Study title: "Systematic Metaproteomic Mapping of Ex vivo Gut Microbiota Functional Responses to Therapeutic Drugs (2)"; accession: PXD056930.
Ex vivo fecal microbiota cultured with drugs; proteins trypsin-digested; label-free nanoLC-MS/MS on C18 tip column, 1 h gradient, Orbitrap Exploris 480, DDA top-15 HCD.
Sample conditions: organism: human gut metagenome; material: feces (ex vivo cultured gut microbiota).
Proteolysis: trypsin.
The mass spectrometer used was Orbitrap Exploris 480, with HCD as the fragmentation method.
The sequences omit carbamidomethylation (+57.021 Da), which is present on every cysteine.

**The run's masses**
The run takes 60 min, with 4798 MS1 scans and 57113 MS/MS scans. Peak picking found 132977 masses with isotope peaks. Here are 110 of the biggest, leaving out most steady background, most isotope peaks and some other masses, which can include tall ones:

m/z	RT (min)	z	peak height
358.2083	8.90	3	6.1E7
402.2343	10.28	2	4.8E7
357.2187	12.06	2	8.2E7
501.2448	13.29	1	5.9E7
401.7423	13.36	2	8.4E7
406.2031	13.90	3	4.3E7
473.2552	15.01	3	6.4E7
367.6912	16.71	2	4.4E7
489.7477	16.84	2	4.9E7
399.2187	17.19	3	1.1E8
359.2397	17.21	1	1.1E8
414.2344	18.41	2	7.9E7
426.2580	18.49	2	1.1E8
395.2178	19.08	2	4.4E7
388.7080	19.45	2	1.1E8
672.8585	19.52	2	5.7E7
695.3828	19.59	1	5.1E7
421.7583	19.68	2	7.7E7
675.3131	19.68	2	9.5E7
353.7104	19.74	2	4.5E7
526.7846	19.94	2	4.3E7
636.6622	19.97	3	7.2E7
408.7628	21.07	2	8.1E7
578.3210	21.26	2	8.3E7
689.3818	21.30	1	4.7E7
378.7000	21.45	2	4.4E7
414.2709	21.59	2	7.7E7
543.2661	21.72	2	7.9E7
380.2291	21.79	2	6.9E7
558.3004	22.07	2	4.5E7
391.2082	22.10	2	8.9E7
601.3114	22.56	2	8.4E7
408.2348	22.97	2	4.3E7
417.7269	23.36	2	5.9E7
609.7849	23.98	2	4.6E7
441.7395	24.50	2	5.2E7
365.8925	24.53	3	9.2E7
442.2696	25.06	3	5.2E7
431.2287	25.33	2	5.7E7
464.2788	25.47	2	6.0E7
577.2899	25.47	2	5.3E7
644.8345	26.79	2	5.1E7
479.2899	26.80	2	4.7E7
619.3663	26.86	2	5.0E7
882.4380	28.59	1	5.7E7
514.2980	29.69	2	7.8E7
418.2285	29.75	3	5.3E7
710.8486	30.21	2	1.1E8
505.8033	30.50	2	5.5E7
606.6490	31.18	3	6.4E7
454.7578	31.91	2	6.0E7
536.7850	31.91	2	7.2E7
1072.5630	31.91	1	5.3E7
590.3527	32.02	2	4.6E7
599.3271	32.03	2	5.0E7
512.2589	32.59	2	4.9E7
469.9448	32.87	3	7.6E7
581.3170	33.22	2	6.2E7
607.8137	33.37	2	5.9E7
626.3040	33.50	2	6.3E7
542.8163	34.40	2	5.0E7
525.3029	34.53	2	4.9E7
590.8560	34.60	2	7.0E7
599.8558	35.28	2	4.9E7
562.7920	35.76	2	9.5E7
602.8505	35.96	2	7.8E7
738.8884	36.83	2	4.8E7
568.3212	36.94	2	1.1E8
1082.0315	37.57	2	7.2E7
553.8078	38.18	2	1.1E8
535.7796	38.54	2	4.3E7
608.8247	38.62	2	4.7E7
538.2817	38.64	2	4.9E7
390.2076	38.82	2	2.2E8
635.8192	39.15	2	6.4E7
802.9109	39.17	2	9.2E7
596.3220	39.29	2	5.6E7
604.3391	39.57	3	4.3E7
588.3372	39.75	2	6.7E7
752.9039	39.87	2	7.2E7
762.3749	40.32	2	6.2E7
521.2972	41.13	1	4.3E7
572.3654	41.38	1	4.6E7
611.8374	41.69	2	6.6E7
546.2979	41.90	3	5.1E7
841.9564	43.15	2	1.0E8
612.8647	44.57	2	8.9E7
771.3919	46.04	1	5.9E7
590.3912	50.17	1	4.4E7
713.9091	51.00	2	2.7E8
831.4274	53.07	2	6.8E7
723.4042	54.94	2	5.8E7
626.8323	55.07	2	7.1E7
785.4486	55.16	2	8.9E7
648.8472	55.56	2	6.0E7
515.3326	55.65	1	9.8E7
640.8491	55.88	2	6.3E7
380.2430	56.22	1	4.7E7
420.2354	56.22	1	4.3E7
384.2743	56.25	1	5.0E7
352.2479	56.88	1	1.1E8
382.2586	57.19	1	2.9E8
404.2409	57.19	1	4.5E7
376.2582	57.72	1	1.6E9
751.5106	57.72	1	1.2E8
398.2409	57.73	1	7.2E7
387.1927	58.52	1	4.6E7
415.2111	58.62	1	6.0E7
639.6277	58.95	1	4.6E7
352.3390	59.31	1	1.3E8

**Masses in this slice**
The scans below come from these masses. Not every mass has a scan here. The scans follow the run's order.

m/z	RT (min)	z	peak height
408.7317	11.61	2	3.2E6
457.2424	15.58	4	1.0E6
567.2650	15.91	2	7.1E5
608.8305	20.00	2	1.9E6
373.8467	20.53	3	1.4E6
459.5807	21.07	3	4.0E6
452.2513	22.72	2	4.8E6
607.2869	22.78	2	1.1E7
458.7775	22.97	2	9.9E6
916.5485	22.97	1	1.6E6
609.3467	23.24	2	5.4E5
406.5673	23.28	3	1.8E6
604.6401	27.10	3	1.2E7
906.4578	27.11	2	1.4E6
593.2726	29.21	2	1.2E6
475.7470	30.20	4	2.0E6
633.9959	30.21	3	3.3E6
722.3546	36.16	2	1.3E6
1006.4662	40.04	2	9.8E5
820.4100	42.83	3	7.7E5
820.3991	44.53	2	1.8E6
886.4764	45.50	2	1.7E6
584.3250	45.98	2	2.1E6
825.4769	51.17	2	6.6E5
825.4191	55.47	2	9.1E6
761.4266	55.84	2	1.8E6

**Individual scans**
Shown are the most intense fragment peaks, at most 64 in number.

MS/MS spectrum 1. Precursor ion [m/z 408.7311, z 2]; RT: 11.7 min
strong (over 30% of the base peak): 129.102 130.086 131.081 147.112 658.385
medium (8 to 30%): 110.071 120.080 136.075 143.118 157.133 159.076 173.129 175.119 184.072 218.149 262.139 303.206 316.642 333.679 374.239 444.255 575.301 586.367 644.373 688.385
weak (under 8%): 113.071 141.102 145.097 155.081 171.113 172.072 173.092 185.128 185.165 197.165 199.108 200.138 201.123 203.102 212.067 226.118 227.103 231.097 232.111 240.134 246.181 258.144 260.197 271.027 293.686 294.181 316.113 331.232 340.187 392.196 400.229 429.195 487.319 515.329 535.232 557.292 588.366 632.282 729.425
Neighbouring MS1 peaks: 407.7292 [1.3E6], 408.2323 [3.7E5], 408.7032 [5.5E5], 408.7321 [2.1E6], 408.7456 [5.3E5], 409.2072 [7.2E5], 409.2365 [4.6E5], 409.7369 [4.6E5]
Assignments: 129.102 is y1-18; 147.112 is y1; 131.081 is a2; 130.086 is y1-17; 658.385 is y7; 159.076 is b2; 374.239 is y4; 303.206 is y3; 246.181 is y2; 487.319 is y5; 729.425 is y8
Proposed peptide: SAGNIAGVK, 95%

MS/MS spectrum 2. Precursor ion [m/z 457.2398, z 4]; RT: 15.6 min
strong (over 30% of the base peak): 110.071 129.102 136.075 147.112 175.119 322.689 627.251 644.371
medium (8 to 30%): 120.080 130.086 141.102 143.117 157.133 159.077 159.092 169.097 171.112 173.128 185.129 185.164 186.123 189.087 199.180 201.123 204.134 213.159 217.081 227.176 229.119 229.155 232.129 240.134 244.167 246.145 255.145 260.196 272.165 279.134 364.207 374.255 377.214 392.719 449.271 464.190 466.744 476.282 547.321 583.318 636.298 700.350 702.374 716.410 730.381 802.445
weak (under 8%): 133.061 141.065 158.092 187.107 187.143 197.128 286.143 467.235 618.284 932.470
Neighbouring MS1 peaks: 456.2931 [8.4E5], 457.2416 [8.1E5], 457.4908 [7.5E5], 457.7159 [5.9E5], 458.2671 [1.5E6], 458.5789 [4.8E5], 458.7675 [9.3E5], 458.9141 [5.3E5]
Assignments: 110.071 is Imm-H; 175.119 is y1; 244.167 is y4^2+; 466.744 is y8^2+; 374.255 is y3; 716.410 is y6; 932.470 is y8; 158.092 is y1-17
Proposed peptide: KVHEETGISENDIAKR, 90%

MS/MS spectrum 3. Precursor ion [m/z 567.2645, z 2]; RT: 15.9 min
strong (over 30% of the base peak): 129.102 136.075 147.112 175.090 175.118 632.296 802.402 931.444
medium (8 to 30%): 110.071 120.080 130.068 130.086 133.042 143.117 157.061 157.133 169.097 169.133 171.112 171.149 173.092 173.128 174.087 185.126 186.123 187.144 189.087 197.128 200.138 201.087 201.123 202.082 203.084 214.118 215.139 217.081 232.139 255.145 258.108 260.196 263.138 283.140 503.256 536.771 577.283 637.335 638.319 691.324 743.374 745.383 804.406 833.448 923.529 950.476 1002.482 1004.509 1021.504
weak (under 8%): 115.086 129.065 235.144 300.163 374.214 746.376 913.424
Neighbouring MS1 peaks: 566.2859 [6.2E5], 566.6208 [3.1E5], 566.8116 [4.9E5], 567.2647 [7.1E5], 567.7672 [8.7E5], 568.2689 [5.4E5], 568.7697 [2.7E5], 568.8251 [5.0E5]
Assignments: 802.402 is y7; 175.090 is a2; 931.444 is y8; 632.296 is y5; 175.118 is y1; 203.084 is b2; 1002.482 is y9; 503.256 is y4; 745.383 is y6; 258.108 is internal AEG; 374.214 is y3
Proposed peptide: MAEGIEEQAR, 99%

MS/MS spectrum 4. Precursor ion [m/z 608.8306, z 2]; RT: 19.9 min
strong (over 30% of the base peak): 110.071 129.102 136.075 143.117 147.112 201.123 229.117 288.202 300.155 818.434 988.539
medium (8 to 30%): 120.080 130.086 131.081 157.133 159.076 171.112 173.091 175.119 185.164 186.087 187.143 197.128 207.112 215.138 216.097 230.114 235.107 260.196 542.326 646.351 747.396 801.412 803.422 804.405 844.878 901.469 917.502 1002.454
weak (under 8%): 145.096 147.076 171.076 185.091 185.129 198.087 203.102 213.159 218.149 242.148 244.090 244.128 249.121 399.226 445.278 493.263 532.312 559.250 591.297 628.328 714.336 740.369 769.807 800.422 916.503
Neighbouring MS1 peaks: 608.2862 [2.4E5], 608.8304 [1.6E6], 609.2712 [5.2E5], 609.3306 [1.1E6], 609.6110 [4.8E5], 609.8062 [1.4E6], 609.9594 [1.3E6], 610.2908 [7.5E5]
Assignments: 201.123 is a2; 229.117 is b2; 129.102 is y1-18; 300.155 is b3; 818.434 is y8; 147.112 is y1; 988.539 is y10; 143.117 is internal AV-28; 917.502 is y9; 747.396 is y7; 171.112 is internal AV; 130.086 is y1-17; 173.091 is internal AT; 186.087 is internal GQ; 646.351 is y6; 260.196 is y2; 157.133 is internal IA-28; 216.097 is internal TN; 801.412 is y8-17; 800.422 is y8-18; 532.312 is y5; 145.096 is internal AT-28; 198.087 is internal TN-18; 242.148 is internal QI; 445.278 is y4; 185.129 is internal IA; 399.226 is b4
Proposed peptide: DIAVATNSGQIK, 99%

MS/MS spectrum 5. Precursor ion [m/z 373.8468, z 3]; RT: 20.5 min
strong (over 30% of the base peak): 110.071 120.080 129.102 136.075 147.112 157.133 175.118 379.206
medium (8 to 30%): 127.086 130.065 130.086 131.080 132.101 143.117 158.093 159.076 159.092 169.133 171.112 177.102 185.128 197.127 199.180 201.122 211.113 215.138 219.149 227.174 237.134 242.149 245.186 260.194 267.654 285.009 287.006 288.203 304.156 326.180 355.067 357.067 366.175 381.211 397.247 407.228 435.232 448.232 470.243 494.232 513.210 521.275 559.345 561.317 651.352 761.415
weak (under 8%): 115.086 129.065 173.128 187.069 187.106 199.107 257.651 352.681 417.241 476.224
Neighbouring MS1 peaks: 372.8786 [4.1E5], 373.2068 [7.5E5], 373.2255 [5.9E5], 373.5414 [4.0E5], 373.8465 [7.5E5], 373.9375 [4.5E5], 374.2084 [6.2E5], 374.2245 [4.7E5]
Assignments: 120.080 is Imm-F; 175.118 is y1; 379.206 is y3; 110.071 is Imm-H; 366.175 is b3; 494.232 is y4; 513.210 is b4; 237.134 is b2; 158.093 is y1-17; 476.224 is y4-18
Proposed peptide: VHEM[+15.9949]LDGFR, 99%

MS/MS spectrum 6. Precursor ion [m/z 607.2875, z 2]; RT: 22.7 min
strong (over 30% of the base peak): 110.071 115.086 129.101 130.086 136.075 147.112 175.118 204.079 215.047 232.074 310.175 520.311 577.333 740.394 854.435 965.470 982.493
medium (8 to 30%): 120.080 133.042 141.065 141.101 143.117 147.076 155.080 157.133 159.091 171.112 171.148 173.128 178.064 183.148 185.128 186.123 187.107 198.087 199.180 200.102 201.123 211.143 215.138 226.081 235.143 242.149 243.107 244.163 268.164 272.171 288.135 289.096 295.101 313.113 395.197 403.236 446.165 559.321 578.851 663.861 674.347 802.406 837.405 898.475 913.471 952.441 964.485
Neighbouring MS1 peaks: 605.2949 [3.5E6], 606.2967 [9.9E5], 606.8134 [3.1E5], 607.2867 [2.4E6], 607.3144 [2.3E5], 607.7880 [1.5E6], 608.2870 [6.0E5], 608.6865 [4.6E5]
Assignments: 129.101 is y1-18; 136.075 is Imm-Y; 147.112 is y1; 577.333 is y5; 232.074 is b2; 310.175 is y2; 965.470 is y8-17; 854.435 is y7; 204.079 is a2; 740.394 is y6; 982.493 is y8; 520.311 is y4; 130.086 is y1-17; 133.042 is Imm-C(cam); 183.148 is internal PL-28; 289.096 is internal CQ; 155.080 is internal GP; 268.164 is internal GPL; 837.405 is y7-17; 211.143 is internal PL; 243.107 is internal QN
Proposed peptide: ACQNYGPLYK, 99%

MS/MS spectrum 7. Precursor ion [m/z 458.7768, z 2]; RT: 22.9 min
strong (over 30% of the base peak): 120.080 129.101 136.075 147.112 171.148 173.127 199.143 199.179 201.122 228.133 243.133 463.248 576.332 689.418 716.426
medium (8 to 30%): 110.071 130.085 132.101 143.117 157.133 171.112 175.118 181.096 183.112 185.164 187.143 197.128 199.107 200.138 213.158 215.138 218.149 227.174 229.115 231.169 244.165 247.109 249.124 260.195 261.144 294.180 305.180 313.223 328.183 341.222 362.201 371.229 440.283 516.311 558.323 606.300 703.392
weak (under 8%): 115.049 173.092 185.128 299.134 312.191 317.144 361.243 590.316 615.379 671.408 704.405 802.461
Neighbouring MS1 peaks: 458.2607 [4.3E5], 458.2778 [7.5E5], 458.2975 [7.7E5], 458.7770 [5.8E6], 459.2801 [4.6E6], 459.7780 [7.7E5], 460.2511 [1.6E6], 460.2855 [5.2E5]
Assignments: 576.332 is y6; 129.101 is y1-18; 228.133 is b3; 463.248 is y5; 147.112 is y1; 689.418 is y7; 201.122 is y2-17; 362.201 is y4; 130.085 is y1-17; 218.149 is y2; 200.138 is a3; 305.180 is y3; 558.323 is y6-18; 115.049 is b2; 317.144 is internal TGSA; 671.408 is y7-18
Proposed peptide: GGLILTGSAK, 99%

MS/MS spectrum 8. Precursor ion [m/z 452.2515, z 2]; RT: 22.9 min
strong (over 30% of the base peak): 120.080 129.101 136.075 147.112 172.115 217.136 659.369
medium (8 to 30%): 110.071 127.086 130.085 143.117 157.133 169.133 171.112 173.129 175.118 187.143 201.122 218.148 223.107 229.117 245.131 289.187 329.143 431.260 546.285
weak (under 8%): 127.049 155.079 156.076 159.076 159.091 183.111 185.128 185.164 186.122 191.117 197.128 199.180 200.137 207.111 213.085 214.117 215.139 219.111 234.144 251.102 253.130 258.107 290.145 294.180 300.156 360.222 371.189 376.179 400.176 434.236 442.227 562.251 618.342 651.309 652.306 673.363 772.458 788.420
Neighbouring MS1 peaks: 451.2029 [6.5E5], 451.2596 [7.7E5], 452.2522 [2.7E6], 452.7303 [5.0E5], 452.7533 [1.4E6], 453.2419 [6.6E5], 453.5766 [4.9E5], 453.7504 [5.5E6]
Assignments: 217.136 is a2; 129.101 is y1-18; 659.369 is y6; 147.112 is y1; 201.122 is y2-17; 130.085 is y1-17; 546.285 is y5; 431.260 is y4; 245.131 is b2; 218.148 is y2; 329.143 is internal DNV; 772.458 is y7; 200.137 is y2-18; 442.227 is internal IDNV
Proposed peptide: MIIDNVAK, 45% or MILDAAAAK, 40%
The evidence is split between these peptides.

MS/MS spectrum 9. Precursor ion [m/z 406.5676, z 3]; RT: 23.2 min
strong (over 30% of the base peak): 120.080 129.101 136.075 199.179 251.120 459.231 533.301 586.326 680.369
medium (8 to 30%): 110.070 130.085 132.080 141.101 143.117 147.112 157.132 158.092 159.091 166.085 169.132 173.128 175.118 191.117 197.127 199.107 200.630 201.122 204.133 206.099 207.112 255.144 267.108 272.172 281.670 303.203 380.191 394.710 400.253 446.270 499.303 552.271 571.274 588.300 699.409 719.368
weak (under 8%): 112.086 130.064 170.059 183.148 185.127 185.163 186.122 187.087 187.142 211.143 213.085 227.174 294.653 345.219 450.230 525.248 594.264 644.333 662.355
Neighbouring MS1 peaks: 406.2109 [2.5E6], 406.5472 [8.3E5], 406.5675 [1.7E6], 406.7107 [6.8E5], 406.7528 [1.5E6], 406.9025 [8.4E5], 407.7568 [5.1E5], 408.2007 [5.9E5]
Assignments: 129.101 is y1-18; 459.231 is b4-18; 147.112 is y1; 110.070 is Imm-H; 400.253 is y4; 204.133 is y2; 200.630 is y4^2+; 130.085 is y1-17; 380.191 is b3; 719.368 is b6; 303.203 is y3; 186.122 is y2-18
Proposed peptide: LEHPIEVPVGK, 99%

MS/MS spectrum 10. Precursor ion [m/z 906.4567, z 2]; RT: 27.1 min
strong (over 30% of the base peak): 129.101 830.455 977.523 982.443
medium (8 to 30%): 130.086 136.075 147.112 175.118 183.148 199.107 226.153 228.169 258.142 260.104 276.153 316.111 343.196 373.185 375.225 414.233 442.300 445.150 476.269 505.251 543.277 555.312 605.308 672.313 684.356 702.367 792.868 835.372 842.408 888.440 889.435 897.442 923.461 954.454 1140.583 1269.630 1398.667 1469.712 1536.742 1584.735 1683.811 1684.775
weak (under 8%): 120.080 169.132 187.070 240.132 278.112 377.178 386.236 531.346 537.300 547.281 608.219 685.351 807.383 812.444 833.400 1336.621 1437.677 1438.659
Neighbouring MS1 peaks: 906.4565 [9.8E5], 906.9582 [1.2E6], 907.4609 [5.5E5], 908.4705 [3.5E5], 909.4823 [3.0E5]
Assignments: 129.101 is y1-18; 830.455 is y7; 982.443 is b8; 977.523 is y8; 1140.583 is y9; 1269.630 is y10; 1584.735 is y13; 258.142 is y2-18; 343.196 is b3; 476.269 is y4; 276.153 is y2; 835.372 is b7; 897.442 is parent-18^2+; 147.112 is y1; 792.868 is y13^2+; 684.356 is internal PKETVE; 1398.667 is y11; 1469.712 is y12; 672.313 is b6; 555.312 is internal PKETV; 842.408 is y14^2+; 226.153 is internal PK; 375.225 is y3; 543.277 is b5; 136.075 is Imm-Y; 954.454 is a8; 605.308 is y5; 1683.811 is y14; 414.233 is b4; 228.169 is b2; 130.086 is y1-17; 316.111 is internal DAE; 1536.742 is b13; 386.236 is a4; 1336.621 is b11; 812.444 is y7-18; 187.070 is internal DA; 807.383 is a7; 120.080 is Imm-F; 833.400 is b14^2+; 1437.677 is b12
Proposed peptide: KVDAEEYFPKETVEK, 99%

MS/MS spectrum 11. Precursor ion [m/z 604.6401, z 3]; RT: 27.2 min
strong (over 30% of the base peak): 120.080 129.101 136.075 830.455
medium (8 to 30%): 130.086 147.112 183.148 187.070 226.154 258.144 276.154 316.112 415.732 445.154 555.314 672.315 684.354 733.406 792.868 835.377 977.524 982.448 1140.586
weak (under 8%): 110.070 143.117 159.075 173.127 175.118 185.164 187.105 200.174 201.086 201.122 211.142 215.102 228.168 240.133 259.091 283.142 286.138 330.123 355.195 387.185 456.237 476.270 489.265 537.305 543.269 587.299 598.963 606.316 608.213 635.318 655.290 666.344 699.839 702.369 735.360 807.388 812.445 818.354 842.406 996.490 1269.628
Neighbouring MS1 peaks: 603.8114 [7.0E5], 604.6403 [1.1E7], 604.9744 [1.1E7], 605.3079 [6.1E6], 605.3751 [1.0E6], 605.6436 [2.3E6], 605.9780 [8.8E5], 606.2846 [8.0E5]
The same neutral mass as scan 10, in a different charge state and at about the same time. Shared peaks include scan 10's y2, y4, y7, y8, y9, y10, y13^2+ and y14^2+.
Assignments: 129.101 is y1-18; 120.080 is Imm-F; 830.455 is y7; 136.075 is Imm-Y; 147.112 is y1; 415.732 is y7^2+; 130.086 is y1-17; 835.377 is b7; 672.315 is b6; 977.524 is y8; 258.144 is y2-18; 982.448 is b8; 684.354 is internal PKETVE; 792.868 is y13^2+; 445.154 is internal DAEE; 226.154 is internal PK; 187.070 is internal DA; 733.406 is y6; 1140.586 is y9; 555.314 is internal PKETV; 276.154 is y2; 316.112 is internal DAE; 201.122 is internal TV; 842.406 is y14^2+; 598.963 is parent-17^3+; 173.127 is internal TV-28; 655.290 is b6-17; 476.270 is y4; 159.075 is internal DA-28; 807.388 is a7; 259.091 is internal EE; 286.138 is internal VDA; 818.354 is b7-17; 1269.628 is y10; 215.102 is internal VD; 201.086 is internal AE; 812.445 is y7-18; 489.265 is y8^2+; 543.269 is b5; 587.299 is y5-18; 735.360 is y12^2+; 699.839 is y11^2+; 635.318 is y10^2+; 211.142 is b2-17; 228.168 is b2; 187.105 is internal VD-28; 355.195 is internal PKE; 200.174 is a2
Proposed peptide: KVDAEEYFPKETVEK, 99%

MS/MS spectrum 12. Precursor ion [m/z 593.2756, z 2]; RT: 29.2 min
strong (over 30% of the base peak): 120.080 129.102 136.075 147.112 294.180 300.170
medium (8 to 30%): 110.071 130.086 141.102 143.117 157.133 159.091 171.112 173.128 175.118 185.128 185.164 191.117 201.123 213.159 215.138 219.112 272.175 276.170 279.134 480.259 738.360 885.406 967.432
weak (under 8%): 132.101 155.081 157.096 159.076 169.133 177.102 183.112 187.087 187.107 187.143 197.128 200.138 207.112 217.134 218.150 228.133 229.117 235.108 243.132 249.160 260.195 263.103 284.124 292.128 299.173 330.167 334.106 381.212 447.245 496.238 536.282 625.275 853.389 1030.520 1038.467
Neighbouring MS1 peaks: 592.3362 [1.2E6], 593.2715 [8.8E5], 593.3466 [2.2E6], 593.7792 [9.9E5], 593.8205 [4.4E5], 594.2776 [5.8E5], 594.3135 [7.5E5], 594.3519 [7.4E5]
Assignments: 120.080 is Imm-F; 129.102 is y1-18; 136.075 is Imm-Y; 147.112 is y1; 191.117 is a2; 967.432 is y8; 130.086 is y1-17; 219.112 is b2; 738.360 is y6; 625.275 is y5; 1038.467 is y9; 496.238 is y4; 187.107 is y2-17; 853.389 is y7
Proposed peptide: FANDLEEYGK, 99%

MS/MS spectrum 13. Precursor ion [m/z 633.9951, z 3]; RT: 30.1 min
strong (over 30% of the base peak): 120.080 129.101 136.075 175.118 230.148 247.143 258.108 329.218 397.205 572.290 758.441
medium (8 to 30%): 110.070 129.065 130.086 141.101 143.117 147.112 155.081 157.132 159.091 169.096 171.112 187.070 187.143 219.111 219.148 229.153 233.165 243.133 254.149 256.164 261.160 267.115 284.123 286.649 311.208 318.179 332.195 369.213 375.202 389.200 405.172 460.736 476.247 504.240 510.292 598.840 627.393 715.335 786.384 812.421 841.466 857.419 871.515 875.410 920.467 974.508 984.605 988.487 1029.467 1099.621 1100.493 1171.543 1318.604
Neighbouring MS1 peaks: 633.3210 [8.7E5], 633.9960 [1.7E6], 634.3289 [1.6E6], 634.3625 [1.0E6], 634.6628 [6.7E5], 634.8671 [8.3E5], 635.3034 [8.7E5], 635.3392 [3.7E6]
Assignments: 572.290 is y4; 136.075 is Imm-Y; 120.080 is Imm-F; 230.148 is b2; 175.118 is y1; 329.218 is b3; 284.123 is internal ADP; 254.149 is internal VPG; 110.070 is Imm-H; 1029.467 is y9; 1100.493 is y10; 318.179 is internal VFA; 1171.543 is y11; 286.649 is y4^2+; 857.419 is y7; 1318.604 is y12; 311.208 is b3-18; 375.202 is internal GVFA; 786.384 is y15^2+
Proposed peptide: TKVPGVFAAGDVADPHYR, 99%

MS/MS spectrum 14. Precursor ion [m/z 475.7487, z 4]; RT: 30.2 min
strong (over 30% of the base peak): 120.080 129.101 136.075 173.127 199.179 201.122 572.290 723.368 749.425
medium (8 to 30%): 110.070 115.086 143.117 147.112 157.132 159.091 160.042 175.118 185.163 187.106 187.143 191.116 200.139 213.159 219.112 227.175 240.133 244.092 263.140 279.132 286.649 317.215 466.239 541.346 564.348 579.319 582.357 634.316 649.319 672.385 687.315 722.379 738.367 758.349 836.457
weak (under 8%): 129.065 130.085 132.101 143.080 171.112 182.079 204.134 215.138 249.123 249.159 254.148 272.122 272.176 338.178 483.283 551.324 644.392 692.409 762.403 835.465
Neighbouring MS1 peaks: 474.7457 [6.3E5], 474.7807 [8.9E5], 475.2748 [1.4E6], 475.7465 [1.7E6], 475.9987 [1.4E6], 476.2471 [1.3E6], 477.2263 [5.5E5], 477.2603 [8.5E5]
Same neutral mass as scan 13, at another charge and at about the same time. The peaks in common include that scan's y1, y4 and y4^2+.
Assignments: 120.080 is Imm-F; 572.290 is y4; 136.075 is Imm-Y; 175.118 is y1; 758.349 is y6; 582.357 is b6; 286.649 is y4^2+; 244.092 is internal AGD; 687.315 is y5; 564.348 is b6-18; 110.070 is Imm-H; 254.148 is internal VPG; 272.122 is internal GDV; 483.283 is b5; 338.178 is y2
Proposed peptide: TKVPGVFAAGDVADPHYR, 90%

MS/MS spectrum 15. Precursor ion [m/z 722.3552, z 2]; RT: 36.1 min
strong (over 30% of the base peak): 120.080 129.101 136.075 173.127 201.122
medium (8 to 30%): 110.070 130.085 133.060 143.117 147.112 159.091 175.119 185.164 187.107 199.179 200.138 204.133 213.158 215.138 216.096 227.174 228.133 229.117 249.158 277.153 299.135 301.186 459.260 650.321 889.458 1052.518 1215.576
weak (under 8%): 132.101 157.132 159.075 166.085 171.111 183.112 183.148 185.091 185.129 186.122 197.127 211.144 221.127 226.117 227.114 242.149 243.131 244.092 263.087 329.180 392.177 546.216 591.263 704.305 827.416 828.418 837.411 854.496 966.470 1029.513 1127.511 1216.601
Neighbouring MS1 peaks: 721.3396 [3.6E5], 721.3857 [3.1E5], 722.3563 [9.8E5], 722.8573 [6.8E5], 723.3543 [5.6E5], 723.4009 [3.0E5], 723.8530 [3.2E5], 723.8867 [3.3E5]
Assignments: 136.075 is Imm-Y; 201.122 is a2; 129.101 is y1-18; 889.458 is y9; 229.117 is b2; 147.112 is y1; 216.096 is internal SGA; 1052.518 is y10; 130.085 is y1-17; 1215.576 is y11; 329.180 is internal SGAI; 242.149 is internal GAI; 392.177 is b3
Proposed peptide: DIYYGSGAIDELK, 80%

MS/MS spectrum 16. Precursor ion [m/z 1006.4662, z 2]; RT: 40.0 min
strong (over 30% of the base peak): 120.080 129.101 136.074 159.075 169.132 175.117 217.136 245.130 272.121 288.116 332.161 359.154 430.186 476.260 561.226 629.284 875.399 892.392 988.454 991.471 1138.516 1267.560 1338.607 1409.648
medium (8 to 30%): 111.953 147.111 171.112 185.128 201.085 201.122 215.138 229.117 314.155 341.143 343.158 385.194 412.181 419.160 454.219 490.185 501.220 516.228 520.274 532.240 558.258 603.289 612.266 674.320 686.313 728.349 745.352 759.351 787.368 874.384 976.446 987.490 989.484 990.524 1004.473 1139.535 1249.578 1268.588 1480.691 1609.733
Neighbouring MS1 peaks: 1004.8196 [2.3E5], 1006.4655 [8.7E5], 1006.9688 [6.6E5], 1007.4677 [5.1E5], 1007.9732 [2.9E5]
Assignments: 217.136 is a2; 892.392 is y9; 1338.607 is y13; 245.130 is b2; 288.116 is internal SAE; 1138.516 is y11; 875.399 is y18-18^2+; 1409.648 is y14; 1267.560 is y12; 120.080 is Imm-F; 272.121 is internal AEA; 991.471 is y10; 359.154 is internal SAEA; 332.161 is b3; 1480.691 is y15; 603.289 is b6; 874.384 is b9; 745.352 is b8; 674.320 is b7; 419.160 is internal MSAE; 343.158 is internal AEAA; 1249.578 is y12-18; 314.155 is b3-18; 385.194 is b4-18; 532.240 is b5; 759.351 is b15-18^2+; 1609.733 is y16
Proposed peptide: IMSAEAAAEFVKDGDNVGTS, 99%

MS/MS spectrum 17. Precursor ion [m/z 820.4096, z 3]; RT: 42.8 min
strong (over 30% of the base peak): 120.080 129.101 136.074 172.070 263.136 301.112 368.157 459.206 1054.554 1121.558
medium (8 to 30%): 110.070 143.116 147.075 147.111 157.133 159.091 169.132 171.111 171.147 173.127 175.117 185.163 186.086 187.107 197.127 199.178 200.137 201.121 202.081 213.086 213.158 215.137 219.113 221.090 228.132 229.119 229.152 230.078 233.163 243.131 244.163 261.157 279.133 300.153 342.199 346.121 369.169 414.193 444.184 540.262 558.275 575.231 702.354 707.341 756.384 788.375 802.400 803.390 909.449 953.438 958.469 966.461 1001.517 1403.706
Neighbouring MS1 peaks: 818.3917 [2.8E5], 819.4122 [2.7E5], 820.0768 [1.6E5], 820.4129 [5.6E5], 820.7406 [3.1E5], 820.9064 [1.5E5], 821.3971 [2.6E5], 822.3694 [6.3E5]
Assignments: 129.101 is y1-18; 301.112 is b3; 1054.554 is y10; 172.070 is b2; 244.163 is y2; 147.111 is y1; 414.193 is b4; 228.132 is internal LGG; 702.354 is y13^2+; 110.070 is Imm-H; 966.461 is y18^2+; 1403.706 is y13; 788.375 is y15^2+; 300.153 is internal GEL; 909.449 is y17^2+
Proposed peptide: NGELINLEGDPDHPVNLGGLCPK as its M+1 isotope, 90%

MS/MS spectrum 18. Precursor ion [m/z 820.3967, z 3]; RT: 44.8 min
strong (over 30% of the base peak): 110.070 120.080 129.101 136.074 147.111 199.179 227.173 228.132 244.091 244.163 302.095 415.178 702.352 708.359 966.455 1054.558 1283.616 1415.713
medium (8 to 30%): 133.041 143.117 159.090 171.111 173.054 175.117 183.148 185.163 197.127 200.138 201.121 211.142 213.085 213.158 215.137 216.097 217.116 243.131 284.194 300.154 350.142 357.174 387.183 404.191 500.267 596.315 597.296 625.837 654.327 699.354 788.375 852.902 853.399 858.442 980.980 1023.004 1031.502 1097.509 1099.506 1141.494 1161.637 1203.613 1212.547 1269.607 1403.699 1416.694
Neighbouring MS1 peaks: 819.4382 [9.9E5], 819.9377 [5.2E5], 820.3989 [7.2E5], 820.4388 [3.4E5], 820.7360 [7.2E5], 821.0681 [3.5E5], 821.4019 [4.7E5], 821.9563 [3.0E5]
Assignments: 302.095 is b3; 1054.558 is y10; 244.163 is y2; 129.101 is y1-18; 415.178 is b4; 966.455 is y18^2+; 228.132 is internal LGG; 702.352 is y13^2+; 110.070 is Imm-H; 147.111 is y1; 853.399 is y16^2+ isotope; 357.174 is internal NLE; 387.183 is a4; 173.054 is b2; 788.375 is y15^2+; 1023.004 is y19^2+; 350.142 is internal PDH; 1403.699 is y13; 852.902 is y16^2+; 300.154 is internal GEL; 404.191 is y3; 1099.506 is b21-18^2+; 858.442 is y8; 133.041 is Imm-C(cam); 596.315 is y11^2+
Proposed peptide: N[+0.9840]GELINLEGDPDHPVNLGGLCPK, 98%

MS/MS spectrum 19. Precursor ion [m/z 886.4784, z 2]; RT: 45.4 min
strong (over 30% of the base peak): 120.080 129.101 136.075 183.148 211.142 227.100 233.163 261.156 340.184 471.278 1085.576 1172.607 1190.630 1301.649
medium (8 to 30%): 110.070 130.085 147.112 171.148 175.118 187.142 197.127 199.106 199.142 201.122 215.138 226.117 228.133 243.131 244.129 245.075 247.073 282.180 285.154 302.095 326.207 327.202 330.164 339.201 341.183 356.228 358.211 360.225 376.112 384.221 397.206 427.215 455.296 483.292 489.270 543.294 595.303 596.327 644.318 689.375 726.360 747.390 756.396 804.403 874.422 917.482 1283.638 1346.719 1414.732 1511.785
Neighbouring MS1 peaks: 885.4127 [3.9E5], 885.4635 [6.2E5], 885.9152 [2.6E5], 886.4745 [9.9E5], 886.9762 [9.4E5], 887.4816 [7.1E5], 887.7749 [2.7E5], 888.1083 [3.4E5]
Assignments: 1085.576 is y10; 340.184 is internal PIE; 1301.649 is y12; 120.080 is Imm-F; 129.101 is y1-18; 1172.607 is y11; 261.156 is b2; 233.163 is a2; 427.215 is internal PIES; 756.396 is y14^2+; 1511.785 is b14; 804.403 is y7; 147.112 is y1; 689.375 is y6; 489.270 is y4; 1414.732 is y13; 595.303 is internal PIESPA; 1283.638 is y12-18; 244.129 is y2-17; 282.180 is internal PAI; 543.294 is y10^2+; 358.211 is b3; 360.225 is y3; 747.390 is y14-18^2+; 330.164 is internal IES; 397.206 is internal PAID; 917.482 is y8; 130.085 is y1-17
Proposed peptide: IFPIESPAIDSIEVNK, 99%

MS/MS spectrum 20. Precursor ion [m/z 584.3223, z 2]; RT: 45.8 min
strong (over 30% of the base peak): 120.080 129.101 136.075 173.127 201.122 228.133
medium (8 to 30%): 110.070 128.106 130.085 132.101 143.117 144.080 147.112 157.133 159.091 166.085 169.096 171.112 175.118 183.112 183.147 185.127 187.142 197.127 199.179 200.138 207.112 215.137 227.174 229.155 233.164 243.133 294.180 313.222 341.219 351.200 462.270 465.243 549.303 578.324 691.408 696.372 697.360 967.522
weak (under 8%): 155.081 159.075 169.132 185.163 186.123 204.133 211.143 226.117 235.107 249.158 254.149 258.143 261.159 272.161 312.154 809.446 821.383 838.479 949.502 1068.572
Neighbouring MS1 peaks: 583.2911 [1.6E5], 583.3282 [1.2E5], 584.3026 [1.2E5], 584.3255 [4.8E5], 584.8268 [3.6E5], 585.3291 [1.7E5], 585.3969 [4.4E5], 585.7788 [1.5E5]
Assignments: 173.127 is a2; 120.080 is Imm-F; 201.122 is b2; 129.101 is y1-18; 967.522 is y8; 341.219 is internal LIN; 147.112 is y1; 183.112 is b2-18; 465.243 is y4; 130.085 is y1-17; 578.324 is y5; 691.408 is y6; 351.200 is y3; 838.479 is y7; 204.133 is y2; 949.502 is y8-18; 186.123 is y2-18; 1068.572 is y9; 312.154 is b3-18
Proposed peptide: VTEFLINFGK, 99%

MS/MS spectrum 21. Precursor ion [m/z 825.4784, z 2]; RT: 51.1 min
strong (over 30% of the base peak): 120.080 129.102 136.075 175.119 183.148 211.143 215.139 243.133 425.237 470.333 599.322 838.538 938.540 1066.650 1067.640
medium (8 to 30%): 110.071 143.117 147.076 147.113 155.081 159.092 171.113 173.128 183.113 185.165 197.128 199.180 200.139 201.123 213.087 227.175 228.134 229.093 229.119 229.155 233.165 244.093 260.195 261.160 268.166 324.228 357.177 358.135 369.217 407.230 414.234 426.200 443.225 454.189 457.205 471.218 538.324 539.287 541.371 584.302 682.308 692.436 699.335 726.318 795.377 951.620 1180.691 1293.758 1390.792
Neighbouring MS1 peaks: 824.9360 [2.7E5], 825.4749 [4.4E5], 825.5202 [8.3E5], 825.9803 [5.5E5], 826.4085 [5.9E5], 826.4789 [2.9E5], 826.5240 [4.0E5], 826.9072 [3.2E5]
Assignments: 838.538 is y8; 470.333 is y4; 1066.650 is y10; 243.133 is b2; 215.139 is a2; 129.102 is y1-18; 471.218 is b4; 324.228 is internal PLI; 951.620 is y9; 147.113 is y1; 541.371 is y5; 357.177 is b3; 454.189 is b4-17; 260.195 is y2; 457.205 is internal NNID; 584.302 is b5; 443.225 is a4; 358.135 is internal ENN; 682.308 is b6-17; 699.335 is b6; 1390.792 is y13-17
Proposed peptide: IENNIDIPSLAPLIK, 99%

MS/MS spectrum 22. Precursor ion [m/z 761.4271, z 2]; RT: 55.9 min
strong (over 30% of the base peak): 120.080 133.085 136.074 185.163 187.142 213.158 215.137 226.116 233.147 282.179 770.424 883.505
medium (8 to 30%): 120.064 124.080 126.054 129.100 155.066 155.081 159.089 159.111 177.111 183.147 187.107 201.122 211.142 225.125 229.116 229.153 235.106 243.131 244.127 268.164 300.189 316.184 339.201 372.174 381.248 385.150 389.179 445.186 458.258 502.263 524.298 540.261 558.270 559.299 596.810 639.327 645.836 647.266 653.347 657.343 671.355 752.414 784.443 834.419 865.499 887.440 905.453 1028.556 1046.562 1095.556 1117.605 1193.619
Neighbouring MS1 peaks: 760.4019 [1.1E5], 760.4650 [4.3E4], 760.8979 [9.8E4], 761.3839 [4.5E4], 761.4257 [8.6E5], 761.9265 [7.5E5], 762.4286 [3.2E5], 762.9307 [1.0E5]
Assignments: 185.163 is a2; 136.074 is Imm-Y; 213.158 is b2; 215.137 is y2-18; 233.147 is y2; 226.116 is internal AAT-18; 282.179 is b3-18; 883.505 is b8; 770.424 is b7; 300.189 is b3; 752.414 is y7; 865.499 is y8; 187.107 is internal SV; 316.184 is y3-18; 1046.562 is b9; 372.174 is internal EEL; 235.106 is internal YA; 120.064 is y1; 201.122 is internal LS; 639.327 is y6; 445.186 is internal SVEE; 657.343 is b6; 159.111 is internal SV-28; 381.248 is b4-18; 244.127 is internal AAT; 1117.605 is b10; 1028.556 is b9-18; 243.131 is internal EL; 458.258 is y5-18; 229.116 is internal VE
Proposed peptide: VLSVEELLYAATLT, 99%

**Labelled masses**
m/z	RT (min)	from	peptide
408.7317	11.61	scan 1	SAGNIAGVK
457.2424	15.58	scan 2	KVHEETGISENDIAKR
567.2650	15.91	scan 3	MAEGIEEQAR
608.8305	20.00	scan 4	DIAVATNSGQIK
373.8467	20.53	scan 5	VHEM[+15.9949]LDGFR
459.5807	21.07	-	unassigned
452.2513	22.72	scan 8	MIIDNVAK (only a guess)
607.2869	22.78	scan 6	ACQNYGPLYK
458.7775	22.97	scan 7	GGLILTGSAK
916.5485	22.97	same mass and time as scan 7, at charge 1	GGLILTGSAK
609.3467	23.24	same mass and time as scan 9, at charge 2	LEHPIEVPVGK
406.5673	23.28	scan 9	LEHPIEVPVGK
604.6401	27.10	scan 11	KVDAEEYFPKETVEK
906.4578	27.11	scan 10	KVDAEEYFPKETVEK
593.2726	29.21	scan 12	FANDLEEYGK
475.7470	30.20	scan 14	TKVPGVFAAGDVADPHYR
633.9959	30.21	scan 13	TKVPGVFAAGDVADPHYR
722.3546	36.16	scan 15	DIYYGSGAIDELK (uncertain)
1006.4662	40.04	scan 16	IMSAEAAAEFVKDGDNVGTS
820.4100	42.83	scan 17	NGELINLEGDPDHPVNLGGLCPK as its M+1 isotope
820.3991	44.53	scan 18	N[+0.9840]GELINLEGDPDHPVNLGGLCPK
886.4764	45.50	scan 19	IFPIESPAIDSIEVNK
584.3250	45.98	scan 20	VTEFLINFGK
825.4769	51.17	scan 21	IENNIDIPSLAPLIK
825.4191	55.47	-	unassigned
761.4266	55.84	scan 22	VLSVEELLYAATLT